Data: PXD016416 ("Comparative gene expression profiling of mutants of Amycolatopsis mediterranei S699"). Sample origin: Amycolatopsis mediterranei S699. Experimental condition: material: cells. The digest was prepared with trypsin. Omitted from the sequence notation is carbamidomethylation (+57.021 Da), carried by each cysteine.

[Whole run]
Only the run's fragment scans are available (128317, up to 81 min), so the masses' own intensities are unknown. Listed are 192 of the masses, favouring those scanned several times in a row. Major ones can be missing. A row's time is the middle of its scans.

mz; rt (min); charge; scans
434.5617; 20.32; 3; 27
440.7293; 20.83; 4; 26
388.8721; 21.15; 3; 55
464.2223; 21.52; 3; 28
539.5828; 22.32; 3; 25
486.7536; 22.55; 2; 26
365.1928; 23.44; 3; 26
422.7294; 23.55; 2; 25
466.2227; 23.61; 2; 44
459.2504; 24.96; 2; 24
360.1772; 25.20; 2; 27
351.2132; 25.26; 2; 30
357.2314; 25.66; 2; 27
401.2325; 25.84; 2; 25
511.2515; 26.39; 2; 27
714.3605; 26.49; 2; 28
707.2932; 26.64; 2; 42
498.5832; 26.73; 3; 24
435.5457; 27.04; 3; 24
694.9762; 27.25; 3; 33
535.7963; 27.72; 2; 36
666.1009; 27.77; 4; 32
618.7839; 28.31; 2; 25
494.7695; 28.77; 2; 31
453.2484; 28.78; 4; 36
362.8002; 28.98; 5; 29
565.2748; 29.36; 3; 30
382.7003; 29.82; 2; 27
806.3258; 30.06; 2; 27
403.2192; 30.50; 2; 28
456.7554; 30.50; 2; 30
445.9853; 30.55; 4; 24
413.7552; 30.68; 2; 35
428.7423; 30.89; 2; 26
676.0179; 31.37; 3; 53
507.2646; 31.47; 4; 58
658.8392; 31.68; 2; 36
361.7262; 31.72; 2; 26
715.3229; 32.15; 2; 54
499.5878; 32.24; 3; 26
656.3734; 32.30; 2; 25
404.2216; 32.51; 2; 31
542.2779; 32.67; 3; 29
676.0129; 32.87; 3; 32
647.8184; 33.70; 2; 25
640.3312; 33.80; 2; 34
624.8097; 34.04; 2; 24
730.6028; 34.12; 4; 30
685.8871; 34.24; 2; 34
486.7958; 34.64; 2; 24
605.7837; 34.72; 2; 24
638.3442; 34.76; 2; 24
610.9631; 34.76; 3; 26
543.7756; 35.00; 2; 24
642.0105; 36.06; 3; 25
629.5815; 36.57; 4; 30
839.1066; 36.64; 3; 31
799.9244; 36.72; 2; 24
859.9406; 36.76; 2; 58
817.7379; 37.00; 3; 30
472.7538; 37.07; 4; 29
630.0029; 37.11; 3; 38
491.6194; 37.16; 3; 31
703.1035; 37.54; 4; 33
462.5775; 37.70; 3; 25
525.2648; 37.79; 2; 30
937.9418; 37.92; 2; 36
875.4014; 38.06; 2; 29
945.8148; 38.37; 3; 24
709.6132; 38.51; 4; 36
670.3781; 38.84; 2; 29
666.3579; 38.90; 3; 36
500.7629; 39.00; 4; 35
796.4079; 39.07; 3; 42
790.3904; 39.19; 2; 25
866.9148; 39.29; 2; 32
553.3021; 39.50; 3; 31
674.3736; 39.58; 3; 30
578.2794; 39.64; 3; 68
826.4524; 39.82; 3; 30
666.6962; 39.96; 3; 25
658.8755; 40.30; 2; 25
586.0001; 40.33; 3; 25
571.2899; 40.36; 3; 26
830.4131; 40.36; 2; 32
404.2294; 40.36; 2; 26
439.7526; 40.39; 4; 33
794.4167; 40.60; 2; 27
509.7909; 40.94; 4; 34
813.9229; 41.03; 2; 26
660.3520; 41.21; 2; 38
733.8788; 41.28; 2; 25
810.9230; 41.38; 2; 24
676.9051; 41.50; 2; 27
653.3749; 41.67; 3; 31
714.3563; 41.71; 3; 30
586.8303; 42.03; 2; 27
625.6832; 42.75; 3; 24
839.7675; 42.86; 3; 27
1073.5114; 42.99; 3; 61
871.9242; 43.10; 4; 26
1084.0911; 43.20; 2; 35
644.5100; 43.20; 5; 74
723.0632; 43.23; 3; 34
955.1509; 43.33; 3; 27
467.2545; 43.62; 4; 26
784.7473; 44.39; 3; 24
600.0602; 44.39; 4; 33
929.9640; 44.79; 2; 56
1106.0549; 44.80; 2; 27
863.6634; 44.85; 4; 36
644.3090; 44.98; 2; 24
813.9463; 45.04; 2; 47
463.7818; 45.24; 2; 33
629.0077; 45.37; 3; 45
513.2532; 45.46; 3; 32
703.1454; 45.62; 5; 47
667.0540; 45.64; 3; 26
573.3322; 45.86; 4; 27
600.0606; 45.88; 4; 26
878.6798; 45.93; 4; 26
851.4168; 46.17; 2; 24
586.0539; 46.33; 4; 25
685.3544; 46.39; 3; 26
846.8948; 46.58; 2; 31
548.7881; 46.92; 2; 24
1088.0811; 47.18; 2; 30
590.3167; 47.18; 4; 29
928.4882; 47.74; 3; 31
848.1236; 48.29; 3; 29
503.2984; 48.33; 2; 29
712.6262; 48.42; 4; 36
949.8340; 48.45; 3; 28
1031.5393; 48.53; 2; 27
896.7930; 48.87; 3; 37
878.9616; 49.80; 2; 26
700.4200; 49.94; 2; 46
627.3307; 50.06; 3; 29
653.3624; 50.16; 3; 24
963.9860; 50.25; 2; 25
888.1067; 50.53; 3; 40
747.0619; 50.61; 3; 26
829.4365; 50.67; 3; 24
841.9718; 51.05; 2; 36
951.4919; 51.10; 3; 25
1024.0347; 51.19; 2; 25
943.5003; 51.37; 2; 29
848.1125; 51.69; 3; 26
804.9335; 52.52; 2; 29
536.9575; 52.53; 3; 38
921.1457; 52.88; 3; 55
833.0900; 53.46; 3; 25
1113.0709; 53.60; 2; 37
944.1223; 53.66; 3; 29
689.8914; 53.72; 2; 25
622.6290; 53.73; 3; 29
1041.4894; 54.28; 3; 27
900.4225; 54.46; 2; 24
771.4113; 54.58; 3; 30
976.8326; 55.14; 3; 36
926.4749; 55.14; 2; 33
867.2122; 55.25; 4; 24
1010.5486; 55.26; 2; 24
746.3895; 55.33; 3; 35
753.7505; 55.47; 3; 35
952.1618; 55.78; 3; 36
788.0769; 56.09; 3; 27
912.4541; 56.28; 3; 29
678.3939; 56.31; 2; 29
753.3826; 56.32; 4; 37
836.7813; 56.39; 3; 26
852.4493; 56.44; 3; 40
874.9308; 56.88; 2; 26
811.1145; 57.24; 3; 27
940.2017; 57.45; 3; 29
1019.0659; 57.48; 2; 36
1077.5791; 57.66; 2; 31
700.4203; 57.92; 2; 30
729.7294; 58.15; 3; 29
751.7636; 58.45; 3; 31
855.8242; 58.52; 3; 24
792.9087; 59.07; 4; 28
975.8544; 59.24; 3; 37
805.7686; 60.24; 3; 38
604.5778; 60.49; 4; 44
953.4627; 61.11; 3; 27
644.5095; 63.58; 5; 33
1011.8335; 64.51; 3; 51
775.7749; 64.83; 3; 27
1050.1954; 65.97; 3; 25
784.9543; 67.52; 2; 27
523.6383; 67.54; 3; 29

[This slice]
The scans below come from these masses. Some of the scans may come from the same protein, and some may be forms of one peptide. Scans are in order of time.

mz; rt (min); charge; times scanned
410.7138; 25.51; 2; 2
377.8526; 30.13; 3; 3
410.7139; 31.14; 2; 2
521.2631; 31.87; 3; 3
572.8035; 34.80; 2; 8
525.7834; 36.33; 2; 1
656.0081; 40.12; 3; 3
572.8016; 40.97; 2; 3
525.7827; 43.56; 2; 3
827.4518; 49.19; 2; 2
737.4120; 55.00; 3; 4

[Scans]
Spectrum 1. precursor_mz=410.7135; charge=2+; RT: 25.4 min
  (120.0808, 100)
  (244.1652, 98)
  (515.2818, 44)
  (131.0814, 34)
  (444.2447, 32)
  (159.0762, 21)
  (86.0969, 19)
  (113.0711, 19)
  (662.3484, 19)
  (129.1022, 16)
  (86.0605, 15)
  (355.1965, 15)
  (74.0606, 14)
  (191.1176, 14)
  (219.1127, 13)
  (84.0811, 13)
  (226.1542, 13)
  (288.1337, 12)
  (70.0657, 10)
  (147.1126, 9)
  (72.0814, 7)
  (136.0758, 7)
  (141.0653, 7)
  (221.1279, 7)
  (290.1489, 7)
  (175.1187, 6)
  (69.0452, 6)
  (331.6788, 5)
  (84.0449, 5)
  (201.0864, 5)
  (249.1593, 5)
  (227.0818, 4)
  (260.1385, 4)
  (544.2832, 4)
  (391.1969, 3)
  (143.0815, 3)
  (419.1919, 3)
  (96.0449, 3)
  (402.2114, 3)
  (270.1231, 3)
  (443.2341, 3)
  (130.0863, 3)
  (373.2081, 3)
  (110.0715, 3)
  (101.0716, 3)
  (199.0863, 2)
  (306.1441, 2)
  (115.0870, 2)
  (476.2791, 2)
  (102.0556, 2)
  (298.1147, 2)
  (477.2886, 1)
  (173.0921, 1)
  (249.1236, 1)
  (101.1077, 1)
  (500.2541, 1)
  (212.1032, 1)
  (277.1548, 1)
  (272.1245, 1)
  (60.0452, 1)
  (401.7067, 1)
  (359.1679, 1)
Ions assigned: 147.11 y1 +K, 244.17 y2 +P, 373.21 y3 +E, 444.24 y4 +A, 515.28 y5 +A, 662.35 y6 +F, 331.68 y6 2+, 159.08 b2 +GT, 306.14 b3 +F, 129.10 y1-H2O, 130.09 y1-NH3, 226.15 y2-H2O, 355.20 y3-H2O, 141.07 b2-H2O, 288.13 b3-H2O, 359.17 b4-H2O, 131.08 a2, 401.71 p-H2O 2+, 115.09 int. AA-CO, 143.08 int. AA, 173.09 int. AE-CO, 191.12 int. FA-CO, 201.09 int. AE, 219.11 int. FA, 221.13 int. TF-CO, 249.12 int. TF, 272.12 int. AAE, 290.15 int. FAA, 391.20 int. TFAA, 419.19 int. FAAE, 70.07 immonium P, 74.06 immonium T, 84.04 immonium E-H2O, 84.08 immonium K-NH3, 101.11 immonium K, 102.06 immonium E, 120.08 immonium F
Proposed peptide: GTFAAEPK
Probability correct: 99%
Close rivals: none
Source protein: GntR family transcriptional regulator (RAM_44055, A0A9R0UDY9)

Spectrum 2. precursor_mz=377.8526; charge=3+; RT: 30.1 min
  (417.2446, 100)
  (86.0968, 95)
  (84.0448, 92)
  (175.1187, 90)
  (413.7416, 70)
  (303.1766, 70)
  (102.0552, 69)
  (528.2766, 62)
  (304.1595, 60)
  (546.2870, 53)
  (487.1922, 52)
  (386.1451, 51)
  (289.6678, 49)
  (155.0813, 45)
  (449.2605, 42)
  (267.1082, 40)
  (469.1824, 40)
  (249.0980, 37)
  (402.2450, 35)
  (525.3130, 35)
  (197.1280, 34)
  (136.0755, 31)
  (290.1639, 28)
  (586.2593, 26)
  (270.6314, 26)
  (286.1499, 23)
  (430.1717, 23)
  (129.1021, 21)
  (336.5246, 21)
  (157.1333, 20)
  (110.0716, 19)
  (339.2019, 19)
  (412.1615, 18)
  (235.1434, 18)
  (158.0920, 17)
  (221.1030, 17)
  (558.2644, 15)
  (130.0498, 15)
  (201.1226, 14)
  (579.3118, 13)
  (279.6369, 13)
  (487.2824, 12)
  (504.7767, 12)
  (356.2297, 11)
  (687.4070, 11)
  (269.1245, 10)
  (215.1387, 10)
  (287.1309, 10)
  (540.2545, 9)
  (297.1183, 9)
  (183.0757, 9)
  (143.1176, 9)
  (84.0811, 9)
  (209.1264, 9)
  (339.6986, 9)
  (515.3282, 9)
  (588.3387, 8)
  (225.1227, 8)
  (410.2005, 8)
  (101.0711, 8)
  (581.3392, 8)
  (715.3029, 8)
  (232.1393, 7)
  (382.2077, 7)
Ions assigned: 175.12 y1 +R, 304.16 y2 +E, 417.24 y3 +L, 209.13 y3 2+, 546.29 y4 +E, 267.11 b2 +EH, 430.17 b3 +Y, 487.19 b4 +G, 586.26 b5 +V, 715.30 b6 +E, 158.09 y1-NH3, 286.15 y2-H2O, 287.13 y2-NH3, 528.28 y4-H2O, 249.10 b2-H2O, 412.16 b3-H2O, 469.18 b4-H2O, 102.06 a1, 558.26 a5, 84.04 immonium E-H2O, 86.10 immonium L/I, 110.07 immonium H, 136.08 immonium Y
Proposed peptide: EHYGVELER
Probability correct: 99%
Close rivals: none
Source protein: GntR family transcriptional regulator (RAM_44055, A0A9R0UDY9)

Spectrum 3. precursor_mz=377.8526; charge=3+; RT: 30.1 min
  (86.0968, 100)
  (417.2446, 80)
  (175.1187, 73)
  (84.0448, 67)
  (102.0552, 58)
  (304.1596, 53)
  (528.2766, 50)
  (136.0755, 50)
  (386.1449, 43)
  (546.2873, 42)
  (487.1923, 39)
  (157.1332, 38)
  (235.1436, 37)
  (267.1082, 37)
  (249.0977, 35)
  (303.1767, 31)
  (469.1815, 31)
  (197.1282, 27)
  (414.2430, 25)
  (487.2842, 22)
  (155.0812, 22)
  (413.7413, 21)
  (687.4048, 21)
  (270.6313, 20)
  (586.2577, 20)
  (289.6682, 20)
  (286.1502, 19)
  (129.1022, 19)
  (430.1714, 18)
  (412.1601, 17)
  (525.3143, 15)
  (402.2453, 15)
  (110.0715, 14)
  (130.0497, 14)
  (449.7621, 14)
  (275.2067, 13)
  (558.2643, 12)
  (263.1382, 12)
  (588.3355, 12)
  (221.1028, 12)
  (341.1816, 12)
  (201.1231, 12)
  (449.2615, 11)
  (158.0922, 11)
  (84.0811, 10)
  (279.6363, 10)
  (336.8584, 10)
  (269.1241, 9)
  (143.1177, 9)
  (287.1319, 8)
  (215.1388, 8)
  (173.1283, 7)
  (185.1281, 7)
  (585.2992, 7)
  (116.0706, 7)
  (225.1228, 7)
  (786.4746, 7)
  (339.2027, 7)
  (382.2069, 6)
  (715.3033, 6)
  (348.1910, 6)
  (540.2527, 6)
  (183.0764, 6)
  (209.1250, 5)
The same precursor as scan 2 and at about the same time. Recurring here: that scan's b4, b5, b6, y1, y2, y3, y3 2+ and y4.
Ions assigned: 175.12 y1 +R, 304.16 y2 +E, 417.24 y3 +L, 209.13 y3 2+, 546.29 y4 +E, 267.11 b2 +EH, 430.17 b3 +Y, 487.19 b4 +G, 586.26 b5 +V, 715.30 b6 +E, 158.09 y1-NH3, 286.15 y2-H2O, 287.13 y2-NH3, 528.28 y4-H2O, 249.10 b2-H2O, 412.16 b3-H2O, 469.18 b4-H2O, 102.06 a1, 558.26 a5, 84.04 immonium E-H2O, 86.10 immonium L/I, 110.07 immonium H, 136.08 immonium Y
Proposed peptide: EHYGVELER
Probability correct: 99%
Close rivals: none
Source protein: GntR family transcriptional regulator (RAM_44055, A0A9R0UDY9)
Another precursor seems to contribute: ALYVVTPDKK, charge 3, m/z 378.56; its peaks: 185.13 b2, 275.21 y2, 348.19 b3, 487.28 y4, 588.34 y5, 687.40 y6, 786.47 y7

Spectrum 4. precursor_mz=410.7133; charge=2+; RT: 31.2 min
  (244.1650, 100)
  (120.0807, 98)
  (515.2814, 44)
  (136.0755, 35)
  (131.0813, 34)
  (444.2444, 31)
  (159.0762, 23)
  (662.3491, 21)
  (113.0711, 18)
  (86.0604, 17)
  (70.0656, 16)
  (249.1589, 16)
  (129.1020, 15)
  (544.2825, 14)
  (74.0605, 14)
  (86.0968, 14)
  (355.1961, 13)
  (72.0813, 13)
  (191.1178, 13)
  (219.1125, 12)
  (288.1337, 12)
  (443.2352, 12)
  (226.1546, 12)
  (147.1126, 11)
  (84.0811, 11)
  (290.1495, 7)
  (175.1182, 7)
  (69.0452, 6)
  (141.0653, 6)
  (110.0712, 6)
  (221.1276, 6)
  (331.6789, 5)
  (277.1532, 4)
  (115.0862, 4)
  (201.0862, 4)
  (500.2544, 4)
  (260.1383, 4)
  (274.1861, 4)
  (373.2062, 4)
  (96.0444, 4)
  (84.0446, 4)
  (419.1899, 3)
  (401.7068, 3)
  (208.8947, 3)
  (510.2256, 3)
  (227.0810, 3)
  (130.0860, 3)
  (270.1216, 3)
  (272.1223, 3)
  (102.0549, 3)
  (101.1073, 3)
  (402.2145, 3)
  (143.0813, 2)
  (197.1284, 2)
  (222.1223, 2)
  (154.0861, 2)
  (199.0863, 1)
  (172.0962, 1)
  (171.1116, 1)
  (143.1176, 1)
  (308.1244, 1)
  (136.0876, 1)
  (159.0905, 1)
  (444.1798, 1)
Same precursor as scan 1, but 6 min later. The peaks in common include scan 1's b2, y1, y2, y3, y4, y5, y6 and y6 2+.
Ions assigned: 147.11 y1 +K, 244.17 y2 +P, 373.21 y3 +E, 444.24 y4 +A, 515.28 y5 +A, 662.35 y6 +F, 331.68 y6 2+, 159.08 b2 +GT, 129.10 y1-H2O, 130.09 y1-NH3, 226.15 y2-H2O, 355.20 y3-H2O, 141.07 b2-H2O, 288.13 b3-H2O, 131.08 a2, 401.71 p-H2O 2+, 115.09 int. AA-CO, 143.08 int. AA, 191.12 int. FA-CO, 201.09 int. AE, 219.11 int. FA, 272.12 int. AAE, 290.15 int. FAA, 419.19 int. FAAE, 70.07 immonium P, 74.06 immonium T, 84.04 immonium E-H2O, 84.08 immonium K-NH3, 101.11 immonium K, 102.05 immonium E, 120.08 immonium F
Proposed peptide: GTFAAEPK
Probability correct: 99%
Close rivals: none
Source protein: GntR family transcriptional regulator (RAM_44055, A0A9R0UDY9)

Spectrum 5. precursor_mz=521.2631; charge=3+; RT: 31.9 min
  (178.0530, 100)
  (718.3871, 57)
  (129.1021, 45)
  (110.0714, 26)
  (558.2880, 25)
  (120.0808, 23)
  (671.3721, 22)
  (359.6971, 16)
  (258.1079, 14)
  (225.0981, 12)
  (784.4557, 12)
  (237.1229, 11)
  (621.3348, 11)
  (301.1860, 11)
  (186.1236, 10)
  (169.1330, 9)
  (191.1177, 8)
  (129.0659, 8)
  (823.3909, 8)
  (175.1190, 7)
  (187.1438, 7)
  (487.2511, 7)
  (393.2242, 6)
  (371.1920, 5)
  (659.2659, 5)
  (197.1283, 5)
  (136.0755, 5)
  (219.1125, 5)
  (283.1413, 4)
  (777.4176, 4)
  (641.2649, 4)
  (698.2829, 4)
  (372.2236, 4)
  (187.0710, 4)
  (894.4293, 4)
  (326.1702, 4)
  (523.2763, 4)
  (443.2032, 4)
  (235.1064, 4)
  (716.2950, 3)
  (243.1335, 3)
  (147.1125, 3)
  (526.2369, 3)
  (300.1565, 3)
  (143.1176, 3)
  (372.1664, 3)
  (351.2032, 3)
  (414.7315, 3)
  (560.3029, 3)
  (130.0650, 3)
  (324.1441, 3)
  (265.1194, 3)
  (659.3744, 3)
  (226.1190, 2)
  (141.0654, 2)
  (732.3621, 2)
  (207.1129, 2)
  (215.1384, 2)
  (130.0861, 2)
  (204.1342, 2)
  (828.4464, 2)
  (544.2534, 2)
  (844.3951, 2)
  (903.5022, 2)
Ions assigned: 175.12 y1 +R, 393.22 y3 +FA, 621.33 y5 +VE, 718.39 y6 +P, 359.70 y6 2+, 903.50 y8 +GK, 225.10 b2 +HS, 372.17 b3 +F, 443.20 b4 +A, 544.25 b5 +T, 716.30 b7 +DG, 844.40 b8 +K, 526.24 b5-H2O, 641.26 b6-H2O, 698.28 b7-H2O, 326.17 int. PVE, 110.07 immonium H, 120.08 immonium F
Proposed peptide: HSFATDGKPVEFAR
Probability correct: 99%
Close rivals: none
Source protein: GntR family transcriptional regulator (RAM_44055, A0A9R0UDY9)

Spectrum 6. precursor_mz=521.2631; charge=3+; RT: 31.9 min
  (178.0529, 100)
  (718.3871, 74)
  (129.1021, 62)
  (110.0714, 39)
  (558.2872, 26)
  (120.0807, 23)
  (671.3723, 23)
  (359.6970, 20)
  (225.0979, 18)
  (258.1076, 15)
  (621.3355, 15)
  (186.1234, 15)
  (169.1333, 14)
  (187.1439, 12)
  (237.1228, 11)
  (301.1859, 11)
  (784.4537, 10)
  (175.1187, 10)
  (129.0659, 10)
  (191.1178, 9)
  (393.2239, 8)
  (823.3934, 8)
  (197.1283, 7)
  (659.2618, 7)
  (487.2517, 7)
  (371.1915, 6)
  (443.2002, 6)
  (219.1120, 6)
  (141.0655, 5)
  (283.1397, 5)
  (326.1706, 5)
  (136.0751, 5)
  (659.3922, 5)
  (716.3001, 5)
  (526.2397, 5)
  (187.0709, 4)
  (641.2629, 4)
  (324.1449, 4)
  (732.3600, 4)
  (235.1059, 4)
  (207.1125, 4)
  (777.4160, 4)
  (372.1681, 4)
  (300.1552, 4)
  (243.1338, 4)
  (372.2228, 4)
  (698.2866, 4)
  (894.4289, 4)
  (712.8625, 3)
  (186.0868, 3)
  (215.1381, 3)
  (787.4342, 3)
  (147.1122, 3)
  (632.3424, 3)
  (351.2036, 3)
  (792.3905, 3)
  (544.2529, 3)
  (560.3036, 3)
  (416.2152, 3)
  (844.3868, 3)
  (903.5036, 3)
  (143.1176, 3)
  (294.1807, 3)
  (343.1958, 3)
The same precursor as scan 5 and at about the same time. The peaks in common include that scan's b7, b8, y1, y3, y5, y6, y6 2+ and y8.
Ions assigned: 175.12 y1 +R, 393.22 y3 +FA, 621.34 y5 +VE, 718.39 y6 +P, 359.70 y6 2+, 903.50 y8 +GK, 712.86 y13 2+, 225.10 b2 +HS, 372.17 b3 +F, 443.20 b4 +A, 544.25 b5 +T, 716.30 b7 +DG, 844.39 b8 +K, 526.24 b5-H2O, 641.26 b6-H2O, 698.29 b7-H2O, 326.17 int. PVE, 110.07 immonium H, 120.08 immonium F
Proposed peptide: HSFATDGKPVEFAR
Probability correct: 99%
Close rivals: none
Source protein: GntR family transcriptional regulator (RAM_44055, A0A9R0UDY9)

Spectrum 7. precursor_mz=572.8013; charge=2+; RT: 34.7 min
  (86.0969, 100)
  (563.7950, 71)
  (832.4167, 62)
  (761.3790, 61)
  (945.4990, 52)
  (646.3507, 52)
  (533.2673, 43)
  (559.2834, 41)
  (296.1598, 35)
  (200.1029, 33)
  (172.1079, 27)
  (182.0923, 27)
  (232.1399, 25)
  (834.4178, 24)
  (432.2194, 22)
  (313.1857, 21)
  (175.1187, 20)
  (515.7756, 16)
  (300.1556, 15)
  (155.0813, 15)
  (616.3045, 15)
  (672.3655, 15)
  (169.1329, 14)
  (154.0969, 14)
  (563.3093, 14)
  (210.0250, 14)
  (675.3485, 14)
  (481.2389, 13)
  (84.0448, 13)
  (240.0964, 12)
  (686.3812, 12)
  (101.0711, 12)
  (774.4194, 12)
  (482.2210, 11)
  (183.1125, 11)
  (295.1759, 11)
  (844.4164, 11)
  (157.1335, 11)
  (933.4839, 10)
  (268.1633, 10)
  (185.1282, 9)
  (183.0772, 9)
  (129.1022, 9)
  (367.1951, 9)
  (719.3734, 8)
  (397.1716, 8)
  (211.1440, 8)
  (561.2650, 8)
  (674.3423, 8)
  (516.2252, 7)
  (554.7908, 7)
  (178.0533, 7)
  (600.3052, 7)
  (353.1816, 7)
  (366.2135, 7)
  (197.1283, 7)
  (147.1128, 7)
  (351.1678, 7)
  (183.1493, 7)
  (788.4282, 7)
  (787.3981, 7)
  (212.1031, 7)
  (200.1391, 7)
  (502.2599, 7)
Ions assigned: 175.12 y1 +R, 232.14 y2 +G, 432.22 y4 +AE, 533.27 y5 +T, 646.35 y6 +L, 761.38 y7 +D, 832.42 y8 +A, 945.50 y9 +L, 200.10 b2 +QA, 313.19 b3 +L, 182.09 b2-H2O, 183.08 b2-NH3, 295.18 b3-H2O, 296.16 b3-NH3, 366.21 b4-H2O, 367.20 b4-NH3, 481.24 b5-H2O, 482.22 b5-NH3, 101.07 a1, 172.11 a2, 563.80 p-H2O 2+, 157.13 int. AL-CO, 185.13 int. AL, 300.16 int. LAD, 84.04 immonium E-H2O, 86.10 immonium L/I
Proposed peptide: QALADLTAEGR
Probability correct: 99%
Close rivals: none
Source protein: GntR family transcriptional regulator (RAM_44055, A0A9R0UDY9)

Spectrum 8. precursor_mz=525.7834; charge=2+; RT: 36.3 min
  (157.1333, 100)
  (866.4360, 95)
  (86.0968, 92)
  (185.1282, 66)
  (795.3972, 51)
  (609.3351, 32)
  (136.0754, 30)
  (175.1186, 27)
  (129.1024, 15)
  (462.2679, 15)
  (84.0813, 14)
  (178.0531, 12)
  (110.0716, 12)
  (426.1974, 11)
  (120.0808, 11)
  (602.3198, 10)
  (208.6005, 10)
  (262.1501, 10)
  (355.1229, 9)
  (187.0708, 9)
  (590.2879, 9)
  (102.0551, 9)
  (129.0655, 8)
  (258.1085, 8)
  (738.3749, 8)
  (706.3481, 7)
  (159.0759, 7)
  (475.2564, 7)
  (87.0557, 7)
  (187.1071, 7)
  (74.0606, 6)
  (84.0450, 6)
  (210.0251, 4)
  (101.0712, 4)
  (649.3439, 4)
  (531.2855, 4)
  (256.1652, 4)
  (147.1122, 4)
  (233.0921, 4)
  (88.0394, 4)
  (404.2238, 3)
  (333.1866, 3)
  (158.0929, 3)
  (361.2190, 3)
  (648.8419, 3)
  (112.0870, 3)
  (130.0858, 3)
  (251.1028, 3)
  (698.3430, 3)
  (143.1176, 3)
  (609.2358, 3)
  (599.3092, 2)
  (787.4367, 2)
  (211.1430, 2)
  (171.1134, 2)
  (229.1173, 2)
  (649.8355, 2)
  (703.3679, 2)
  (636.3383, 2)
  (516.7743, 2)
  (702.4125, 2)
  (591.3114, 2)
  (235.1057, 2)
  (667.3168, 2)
Ions assigned: 175.12 y1 +R, 262.15 y2 +S, 361.22 y3 +V, 462.27 y4 +T, 609.34 y5 +F, 738.37 y6 +E, 795.40 y7 +G, 866.44 y8 +A, 185.13 b2 +AL, 256.17 b3 +A, 158.09 y1-NH3, 157.13 a2, 516.77 p-H2O 2+, 101.07 int. AG-CO, 129.07 int. AG, 159.08 int. GE-CO, 187.07 int. GE, 187.11 int. VS, 258.11 int. AGE, 74.06 immonium T, 84.05 immonium E-H2O, 86.10 immonium L/I, 102.06 immonium E, 112.09 immonium R-NH3, 120.08 immonium F
Proposed peptide: ALAGEFTVSR
Probability correct: 99%
Close rivals: none
Source protein: GntR family transcriptional regulator (RAM_44055, A0A9R0UDY9)

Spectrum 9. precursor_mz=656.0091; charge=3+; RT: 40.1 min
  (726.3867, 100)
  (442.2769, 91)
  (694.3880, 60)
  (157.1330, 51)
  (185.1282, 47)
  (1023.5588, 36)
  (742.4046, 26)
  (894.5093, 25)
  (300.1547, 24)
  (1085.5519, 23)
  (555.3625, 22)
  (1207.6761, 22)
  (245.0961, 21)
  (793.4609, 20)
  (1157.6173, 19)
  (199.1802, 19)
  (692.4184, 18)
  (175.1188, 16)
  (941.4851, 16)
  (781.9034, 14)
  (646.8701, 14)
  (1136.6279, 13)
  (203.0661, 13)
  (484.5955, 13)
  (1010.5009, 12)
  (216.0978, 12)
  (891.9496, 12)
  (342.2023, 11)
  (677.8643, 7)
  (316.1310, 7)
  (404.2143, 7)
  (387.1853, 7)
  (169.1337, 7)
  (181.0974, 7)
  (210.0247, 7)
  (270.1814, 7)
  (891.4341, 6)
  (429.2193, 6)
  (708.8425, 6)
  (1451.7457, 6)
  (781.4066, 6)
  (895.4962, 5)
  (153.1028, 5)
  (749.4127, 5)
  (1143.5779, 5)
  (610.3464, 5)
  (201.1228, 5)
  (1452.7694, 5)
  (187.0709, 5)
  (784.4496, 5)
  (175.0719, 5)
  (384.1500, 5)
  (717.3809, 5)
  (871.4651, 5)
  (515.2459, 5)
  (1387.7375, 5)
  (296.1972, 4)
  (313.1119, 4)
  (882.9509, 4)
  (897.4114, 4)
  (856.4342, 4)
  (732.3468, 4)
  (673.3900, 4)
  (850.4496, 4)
Ions assigned: 175.12 y1 +R, 442.28 y4 +PLG, 555.36 y5 +L, 692.42 y6 +H, 793.46 y7 +T, 894.51 y8 +T, 1023.56 y9 +E, 1136.63 y10 +L, 1207.68 y11 +A, 677.86 y12 2+ +M(+15.99), 1451.75 y13 +P, 726.39 y13 2+, 891.43 y16 2+ +DSQ, 185.13 b2 +LA, 300.15 b3 +D, 387.19 b4 +S, 515.25 b5 +Q, 694.39 y13-CH4SO 2+, 717.38 y13-H2O 2+, 781.41 y14-H2O 2+, 781.90 y14-NH3 2+, 157.13 a2, 175.07 int. DS-CO, 187.07 int. AD, 203.07 int. DS, 216.10 int. SQ, 245.10 int. PM(+15.99), 316.13 int. PM(+15.99)A
Proposed peptide: LADSQPM(+15.99)ALETTHLPLGR
Probability correct: 99%
Close rivals: none
Source protein: GntR family transcriptional regulator (RAM_44055, A0A9R0UDY9)

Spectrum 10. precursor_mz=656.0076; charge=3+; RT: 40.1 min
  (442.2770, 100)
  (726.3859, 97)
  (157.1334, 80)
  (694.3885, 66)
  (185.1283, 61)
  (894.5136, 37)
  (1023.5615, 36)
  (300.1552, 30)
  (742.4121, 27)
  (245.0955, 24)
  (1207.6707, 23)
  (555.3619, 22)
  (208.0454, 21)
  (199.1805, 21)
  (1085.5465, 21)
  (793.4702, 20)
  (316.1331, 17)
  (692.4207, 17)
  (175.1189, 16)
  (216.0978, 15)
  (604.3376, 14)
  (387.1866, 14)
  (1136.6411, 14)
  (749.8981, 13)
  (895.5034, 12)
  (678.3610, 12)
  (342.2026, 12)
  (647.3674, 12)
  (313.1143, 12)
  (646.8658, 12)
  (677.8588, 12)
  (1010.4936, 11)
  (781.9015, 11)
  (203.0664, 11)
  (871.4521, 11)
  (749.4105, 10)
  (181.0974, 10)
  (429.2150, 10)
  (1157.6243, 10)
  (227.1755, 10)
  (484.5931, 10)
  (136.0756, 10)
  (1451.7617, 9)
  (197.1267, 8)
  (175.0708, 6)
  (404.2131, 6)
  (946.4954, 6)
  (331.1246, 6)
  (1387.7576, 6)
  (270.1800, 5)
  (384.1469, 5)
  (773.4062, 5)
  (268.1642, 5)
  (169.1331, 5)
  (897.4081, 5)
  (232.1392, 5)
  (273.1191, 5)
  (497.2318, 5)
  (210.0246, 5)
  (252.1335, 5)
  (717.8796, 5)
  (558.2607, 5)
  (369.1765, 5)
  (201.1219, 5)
Same precursor as scan 9 and at about the same time. The peaks in common include that scan's y7, y8, y9, y10, y11, y12 2+, y13 and y13 2+.
Ions assigned: 175.12 y1 +R, 232.14 y2 +G, 442.28 y4 +PL, 555.36 y5 +L, 692.42 y6 +H, 793.47 y7 +T, 894.51 y8 +T, 1023.56 y9 +E, 1136.64 y10 +L, 1207.67 y11 +A, 604.34 y11 2+, 677.86 y12 2+ +M(+15.99), 1451.76 y13 +P, 726.39 y13 2+, 185.13 b2 +LA, 300.16 b3 +D, 387.19 b4 +S, 694.39 y13-CH4SO 2+, 717.88 y13-NH3 2+, 781.90 y14-NH3 2+, 369.18 b4-H2O, 497.23 b5-H2O, 157.13 a2, 175.07 int. DS-CO, 203.07 int. DS, 216.10 int. SQ, 245.10 int. PM(+15.99), 268.16 int. PLG, 313.11 int. DSQ-H2O, 316.13 int. PM(+15.99)A, 331.12 int. DSQ, 429.22 int. PM(+15.99)AL, 558.26 int. PM(+15.99)ALE, 678.36 y12 2+ iso1
Proposed peptide: LADSQPM(+15.99)ALETTHLPLGR
Probability correct: 99%
Close rivals: none
Source protein: GntR family transcriptional regulator (RAM_44055, A0A9R0UDY9)
Another precursor seems to contribute: ILDVEPANELAK, charge 2, m/z 656.36; its peaks: 227.18 b2, 342.20 b3, 742.41 y7, 871.45 y8, 1085.55 y10

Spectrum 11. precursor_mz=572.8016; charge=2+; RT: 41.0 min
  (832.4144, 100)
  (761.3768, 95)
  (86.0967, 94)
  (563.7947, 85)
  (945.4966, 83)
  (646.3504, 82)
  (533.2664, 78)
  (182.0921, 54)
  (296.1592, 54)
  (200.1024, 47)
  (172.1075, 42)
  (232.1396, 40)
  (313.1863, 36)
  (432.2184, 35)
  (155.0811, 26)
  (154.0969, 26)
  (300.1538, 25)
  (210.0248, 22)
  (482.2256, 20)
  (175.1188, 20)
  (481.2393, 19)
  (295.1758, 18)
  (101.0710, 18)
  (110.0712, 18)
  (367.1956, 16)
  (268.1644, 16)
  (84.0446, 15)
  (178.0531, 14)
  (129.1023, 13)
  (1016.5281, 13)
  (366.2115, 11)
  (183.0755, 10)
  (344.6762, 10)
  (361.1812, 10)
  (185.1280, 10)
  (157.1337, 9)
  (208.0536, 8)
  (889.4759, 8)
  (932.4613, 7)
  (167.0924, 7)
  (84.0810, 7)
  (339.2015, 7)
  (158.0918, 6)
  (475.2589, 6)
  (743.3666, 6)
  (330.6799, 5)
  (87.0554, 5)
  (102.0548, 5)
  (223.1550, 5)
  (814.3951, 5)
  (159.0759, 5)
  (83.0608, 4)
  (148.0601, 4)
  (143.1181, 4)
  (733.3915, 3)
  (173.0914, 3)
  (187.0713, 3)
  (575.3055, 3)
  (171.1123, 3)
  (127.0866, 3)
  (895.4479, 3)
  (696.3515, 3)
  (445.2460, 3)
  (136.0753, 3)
The same precursor as scan 7, but 6 min later. Recurring here: that scan's y1, y2, y4, y5, y6, y7, y8 and y9.
Ions assigned: 175.12 y1 +R, 232.14 y2 +G, 361.18 y3 +E, 432.22 y4 +A, 533.27 y5 +T, 646.35 y6 +L, 761.38 y7 +D, 832.41 y8 +A, 945.50 y9 +L, 1016.53 y10 +A, 200.10 b2 +QA, 313.19 b3 +L, 158.09 y1-NH3, 743.37 y7-H2O, 814.40 y8-H2O, 182.09 b2-H2O, 183.08 b2-NH3, 295.18 b3-H2O, 296.16 b3-NH3, 366.21 b4-H2O, 367.20 b4-NH3, 481.24 b5-H2O, 482.23 b5-NH3, 696.35 b7-NH3, 895.45 b9-H2O, 101.07 a1, 172.11 a2, 563.79 p-H2O 2+, 155.08 int. TA-H2O, 157.13 int. AL-CO, 159.08 int. AD-CO, 173.09 int. TA, 185.13 int. AL, 187.07 int. AD, 300.15 int. LAD, 84.04 immonium E-H2O, 86.10 immonium L/I, 102.05 immonium E
Proposed peptide: QALADLTAEGR
Probability correct: 99%
Close rivals: none
Source protein: GntR family transcriptional regulator (RAM_44055, A0A9R0UDY9)

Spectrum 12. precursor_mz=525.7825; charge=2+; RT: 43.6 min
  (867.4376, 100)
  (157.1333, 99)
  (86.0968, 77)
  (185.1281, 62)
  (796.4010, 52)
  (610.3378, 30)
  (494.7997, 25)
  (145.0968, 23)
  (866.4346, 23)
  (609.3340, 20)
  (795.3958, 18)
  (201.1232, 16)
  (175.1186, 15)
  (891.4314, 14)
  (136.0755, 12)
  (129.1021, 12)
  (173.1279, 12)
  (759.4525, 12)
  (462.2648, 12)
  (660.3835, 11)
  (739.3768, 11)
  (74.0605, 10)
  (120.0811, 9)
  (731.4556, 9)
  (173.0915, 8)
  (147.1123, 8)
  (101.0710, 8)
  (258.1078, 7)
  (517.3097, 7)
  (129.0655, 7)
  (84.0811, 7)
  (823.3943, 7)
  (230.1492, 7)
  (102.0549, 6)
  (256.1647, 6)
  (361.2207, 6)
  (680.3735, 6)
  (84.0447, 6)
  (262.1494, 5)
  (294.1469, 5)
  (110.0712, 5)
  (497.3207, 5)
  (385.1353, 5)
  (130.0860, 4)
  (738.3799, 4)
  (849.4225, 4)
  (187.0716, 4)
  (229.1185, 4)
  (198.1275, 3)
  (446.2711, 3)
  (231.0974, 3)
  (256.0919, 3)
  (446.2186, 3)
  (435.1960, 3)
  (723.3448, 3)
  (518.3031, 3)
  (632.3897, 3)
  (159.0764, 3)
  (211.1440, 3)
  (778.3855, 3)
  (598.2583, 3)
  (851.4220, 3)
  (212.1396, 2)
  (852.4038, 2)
The same precursor as scan 8, but 7 min later. Shared peaks include that scan's y1, y2, y3, y4, y5, y6, y7 and y8.
Ions assigned: 175.12 y1 +R, 262.15 y2 +S, 361.22 y3 +V, 462.26 y4 +T, 609.33 y5 +F, 738.38 y6 +E, 795.40 y7 +G, 866.43 y8 +A, 185.13 b2 +AL, 256.16 b3 +A, 157.13 a2, 101.07 int. AG-CO, 129.07 int. AG, 159.08 int. GE-CO, 173.13 int. TV-CO, 187.07 int. GE, 201.12 int. TV, 258.11 int. AGE, 74.06 immonium T, 84.04 immonium E-H2O, 86.10 immonium L/I, 102.05 immonium E, 120.08 immonium F
Proposed peptide: ALAGEFTVSR
Probability correct: 99%
Close rivals: none
Source protein: GntR family transcriptional regulator (RAM_44055, A0A9R0UDY9)

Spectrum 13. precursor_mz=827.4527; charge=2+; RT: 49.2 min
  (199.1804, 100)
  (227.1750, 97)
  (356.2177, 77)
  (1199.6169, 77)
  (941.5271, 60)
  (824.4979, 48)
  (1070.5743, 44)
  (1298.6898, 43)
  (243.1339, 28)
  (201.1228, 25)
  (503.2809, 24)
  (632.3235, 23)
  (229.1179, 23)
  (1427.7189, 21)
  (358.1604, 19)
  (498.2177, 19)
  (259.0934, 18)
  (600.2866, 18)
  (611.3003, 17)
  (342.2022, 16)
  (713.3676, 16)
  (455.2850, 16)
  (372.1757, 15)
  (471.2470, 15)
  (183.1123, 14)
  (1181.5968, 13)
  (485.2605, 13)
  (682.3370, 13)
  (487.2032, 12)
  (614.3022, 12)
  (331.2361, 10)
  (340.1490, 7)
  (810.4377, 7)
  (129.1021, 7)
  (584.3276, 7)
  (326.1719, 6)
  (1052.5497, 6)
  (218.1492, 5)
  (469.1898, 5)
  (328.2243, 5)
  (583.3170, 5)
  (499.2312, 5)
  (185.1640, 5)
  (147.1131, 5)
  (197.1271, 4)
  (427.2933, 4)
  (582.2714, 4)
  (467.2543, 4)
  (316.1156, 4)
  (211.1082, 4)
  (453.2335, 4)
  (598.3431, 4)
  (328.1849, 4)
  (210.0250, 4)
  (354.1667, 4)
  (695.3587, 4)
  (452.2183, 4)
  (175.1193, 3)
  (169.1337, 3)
Ions assigned: 147.11 y1 +K, 218.15 y2 +A, 331.24 y3 +L, 503.28 y5 +GD, 632.32 y6 +E, 941.53 y9 +LPV, 1070.57 y10 +E, 1199.62 y11 +E, 1298.69 y12 +V, 1427.72 y13 +E, 227.18 b2 +LL, 356.22 b3 +E, 455.29 b4 +V, 584.33 b5 +E, 713.37 b6 +E, 129.10 y1-H2O, 201.12 y2-NH3, 810.44 y8-H2O, 1052.55 y10-H2O, 1181.60 y11-H2O, 695.36 b6-H2O, 199.18 a2, 328.22 a3, 427.29 a4, 169.13 int. PV-CO, 197.13 int. PV, 211.11 int. EV-H2O, 229.12 int. EV, 243.13 int. LE, 259.09 int. EE, 326.17 int. PVE, 340.15 int. EVE-H2O, 342.20 int. LEV, 354.17 int. EEL-H2O, 358.16 int. EVE, 372.18 int. EEL, 471.25 int. LEVE, 487.20 int. EVEE, 498.22 int. PVEGD, 611.30 int. PVEGDL
Proposed peptide: LLEVEELPVEGDLAK
Probability correct: 99%
Close rivals: none
Source protein: GntR family transcriptional regulator (RAM_44055, A0A9R0UDY9)

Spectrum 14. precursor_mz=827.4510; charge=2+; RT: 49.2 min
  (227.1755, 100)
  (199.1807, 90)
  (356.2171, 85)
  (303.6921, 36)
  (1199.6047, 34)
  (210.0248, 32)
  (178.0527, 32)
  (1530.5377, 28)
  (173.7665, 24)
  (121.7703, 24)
The same precursor as scan 13 and at about the same time. Recurring here: scan 13's b2, b3 and y11.
Ions assigned: 1199.60 y11, 227.18 b2 +LL, 356.22 b3 +E, 199.18 a2
Proposed peptide: LLEVEELPVEGDLAK
Probability correct: 60%
Close rivals: other (prob. 40%)
Source protein: GntR family transcriptional regulator (RAM_44055, A0A9R0UDY9), if the peptide is right

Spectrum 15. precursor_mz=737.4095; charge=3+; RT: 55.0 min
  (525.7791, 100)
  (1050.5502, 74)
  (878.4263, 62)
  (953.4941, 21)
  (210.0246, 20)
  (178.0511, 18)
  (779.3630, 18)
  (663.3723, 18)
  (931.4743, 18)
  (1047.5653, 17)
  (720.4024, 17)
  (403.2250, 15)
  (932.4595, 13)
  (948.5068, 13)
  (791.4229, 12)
Ions assigned: 953.49 y9, 1050.55 y10 +P, 525.78 y10 2+, 720.40 b6, 948.51 b8 +LD, 1047.57 b9 +V, 931.47 b8-NH3
Proposed peptide: QHLLDLLDVLPPGSPIPTER
Probability correct: 90%
Close rivals: none
Source protein: GntR family transcriptional regulator (RAM_44055, A0A9R0UDY9)

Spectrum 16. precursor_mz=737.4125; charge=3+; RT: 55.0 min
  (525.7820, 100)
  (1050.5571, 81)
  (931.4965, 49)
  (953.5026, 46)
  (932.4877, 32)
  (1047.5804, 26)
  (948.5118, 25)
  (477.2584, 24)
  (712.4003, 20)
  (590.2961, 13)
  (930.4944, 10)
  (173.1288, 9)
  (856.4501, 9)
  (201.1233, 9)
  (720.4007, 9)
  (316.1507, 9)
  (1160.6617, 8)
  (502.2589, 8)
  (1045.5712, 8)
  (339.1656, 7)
The same precursor as scan 15 and at about the same time. Shared peaks include scan 15's b6, b8, b9, y9, y10 and y10 2+.
Ions assigned: 502.26 y4, 712.40 y6 +PI, 856.45 y8 +GS, 953.50 y9 +P, 477.26 y9 2+, 1050.56 y10 +P, 525.78 y10 2+, 720.40 b6, 948.51 b8 +LD, 1047.58 b9 +V, 1160.66 b10 +L, 590.30 b5-NH3, 930.49 b8-H2O, 931.50 b8-NH3, 339.17 int. PPGS
Proposed peptide: QHLLDLLDVLPPGSPIPTER
Probability correct: 90%
Close rivals: none
Source protein: GntR family transcriptional regulator (RAM_44055, A0A9R0UDY9)

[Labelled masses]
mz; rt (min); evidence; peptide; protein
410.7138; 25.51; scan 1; GTFAAEPK; GntR family transcriptional regulator (A0A9R0UDY9)
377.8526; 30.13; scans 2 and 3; EHYGVELER; GntR family transcriptional regulator (A0A9R0UDY9)
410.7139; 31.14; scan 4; GTFAAEPK; GntR family transcriptional regulator (A0A9R0UDY9)
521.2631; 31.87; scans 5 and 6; HSFATDGKPVEFAR; GntR family transcriptional regulator (A0A9R0UDY9)
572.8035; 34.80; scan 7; QALADLTAEGR; GntR family transcriptional regulator (A0A9R0UDY9)
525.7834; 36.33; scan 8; ALAGEFTVSR; GntR family transcriptional regulator (A0A9R0UDY9)
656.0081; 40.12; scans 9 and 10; LADSQPM(+15.99)ALETTHLPLGR; GntR family transcriptional regulator (A0A9R0UDY9)
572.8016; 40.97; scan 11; QALADLTAEGR; GntR family transcriptional regulator (A0A9R0UDY9)
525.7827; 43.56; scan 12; ALAGEFTVSR; GntR family transcriptional regulator (A0A9R0UDY9)
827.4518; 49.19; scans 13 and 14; LLEVEELPVEGDLAK; GntR family transcriptional regulator (A0A9R0UDY9)
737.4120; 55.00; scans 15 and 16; QHLLDLLDVLPPGSPIPTER; GntR family transcriptional regulator (A0A9R0UDY9)

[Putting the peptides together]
- Scans 1, 2, 3, 4, 5, 6, 7, 8, 9, 10, 11, 12, 13, 15 and 16: 8 peptides of GntR family transcriptional regulator (RAM_44055, A0A9R0UDY9). These scans cover residues 29-58, 63-73, 81-88, 113-127, 145-162, 182-190 and 222-235 of its 251 residues. Scan 14 may belong here too.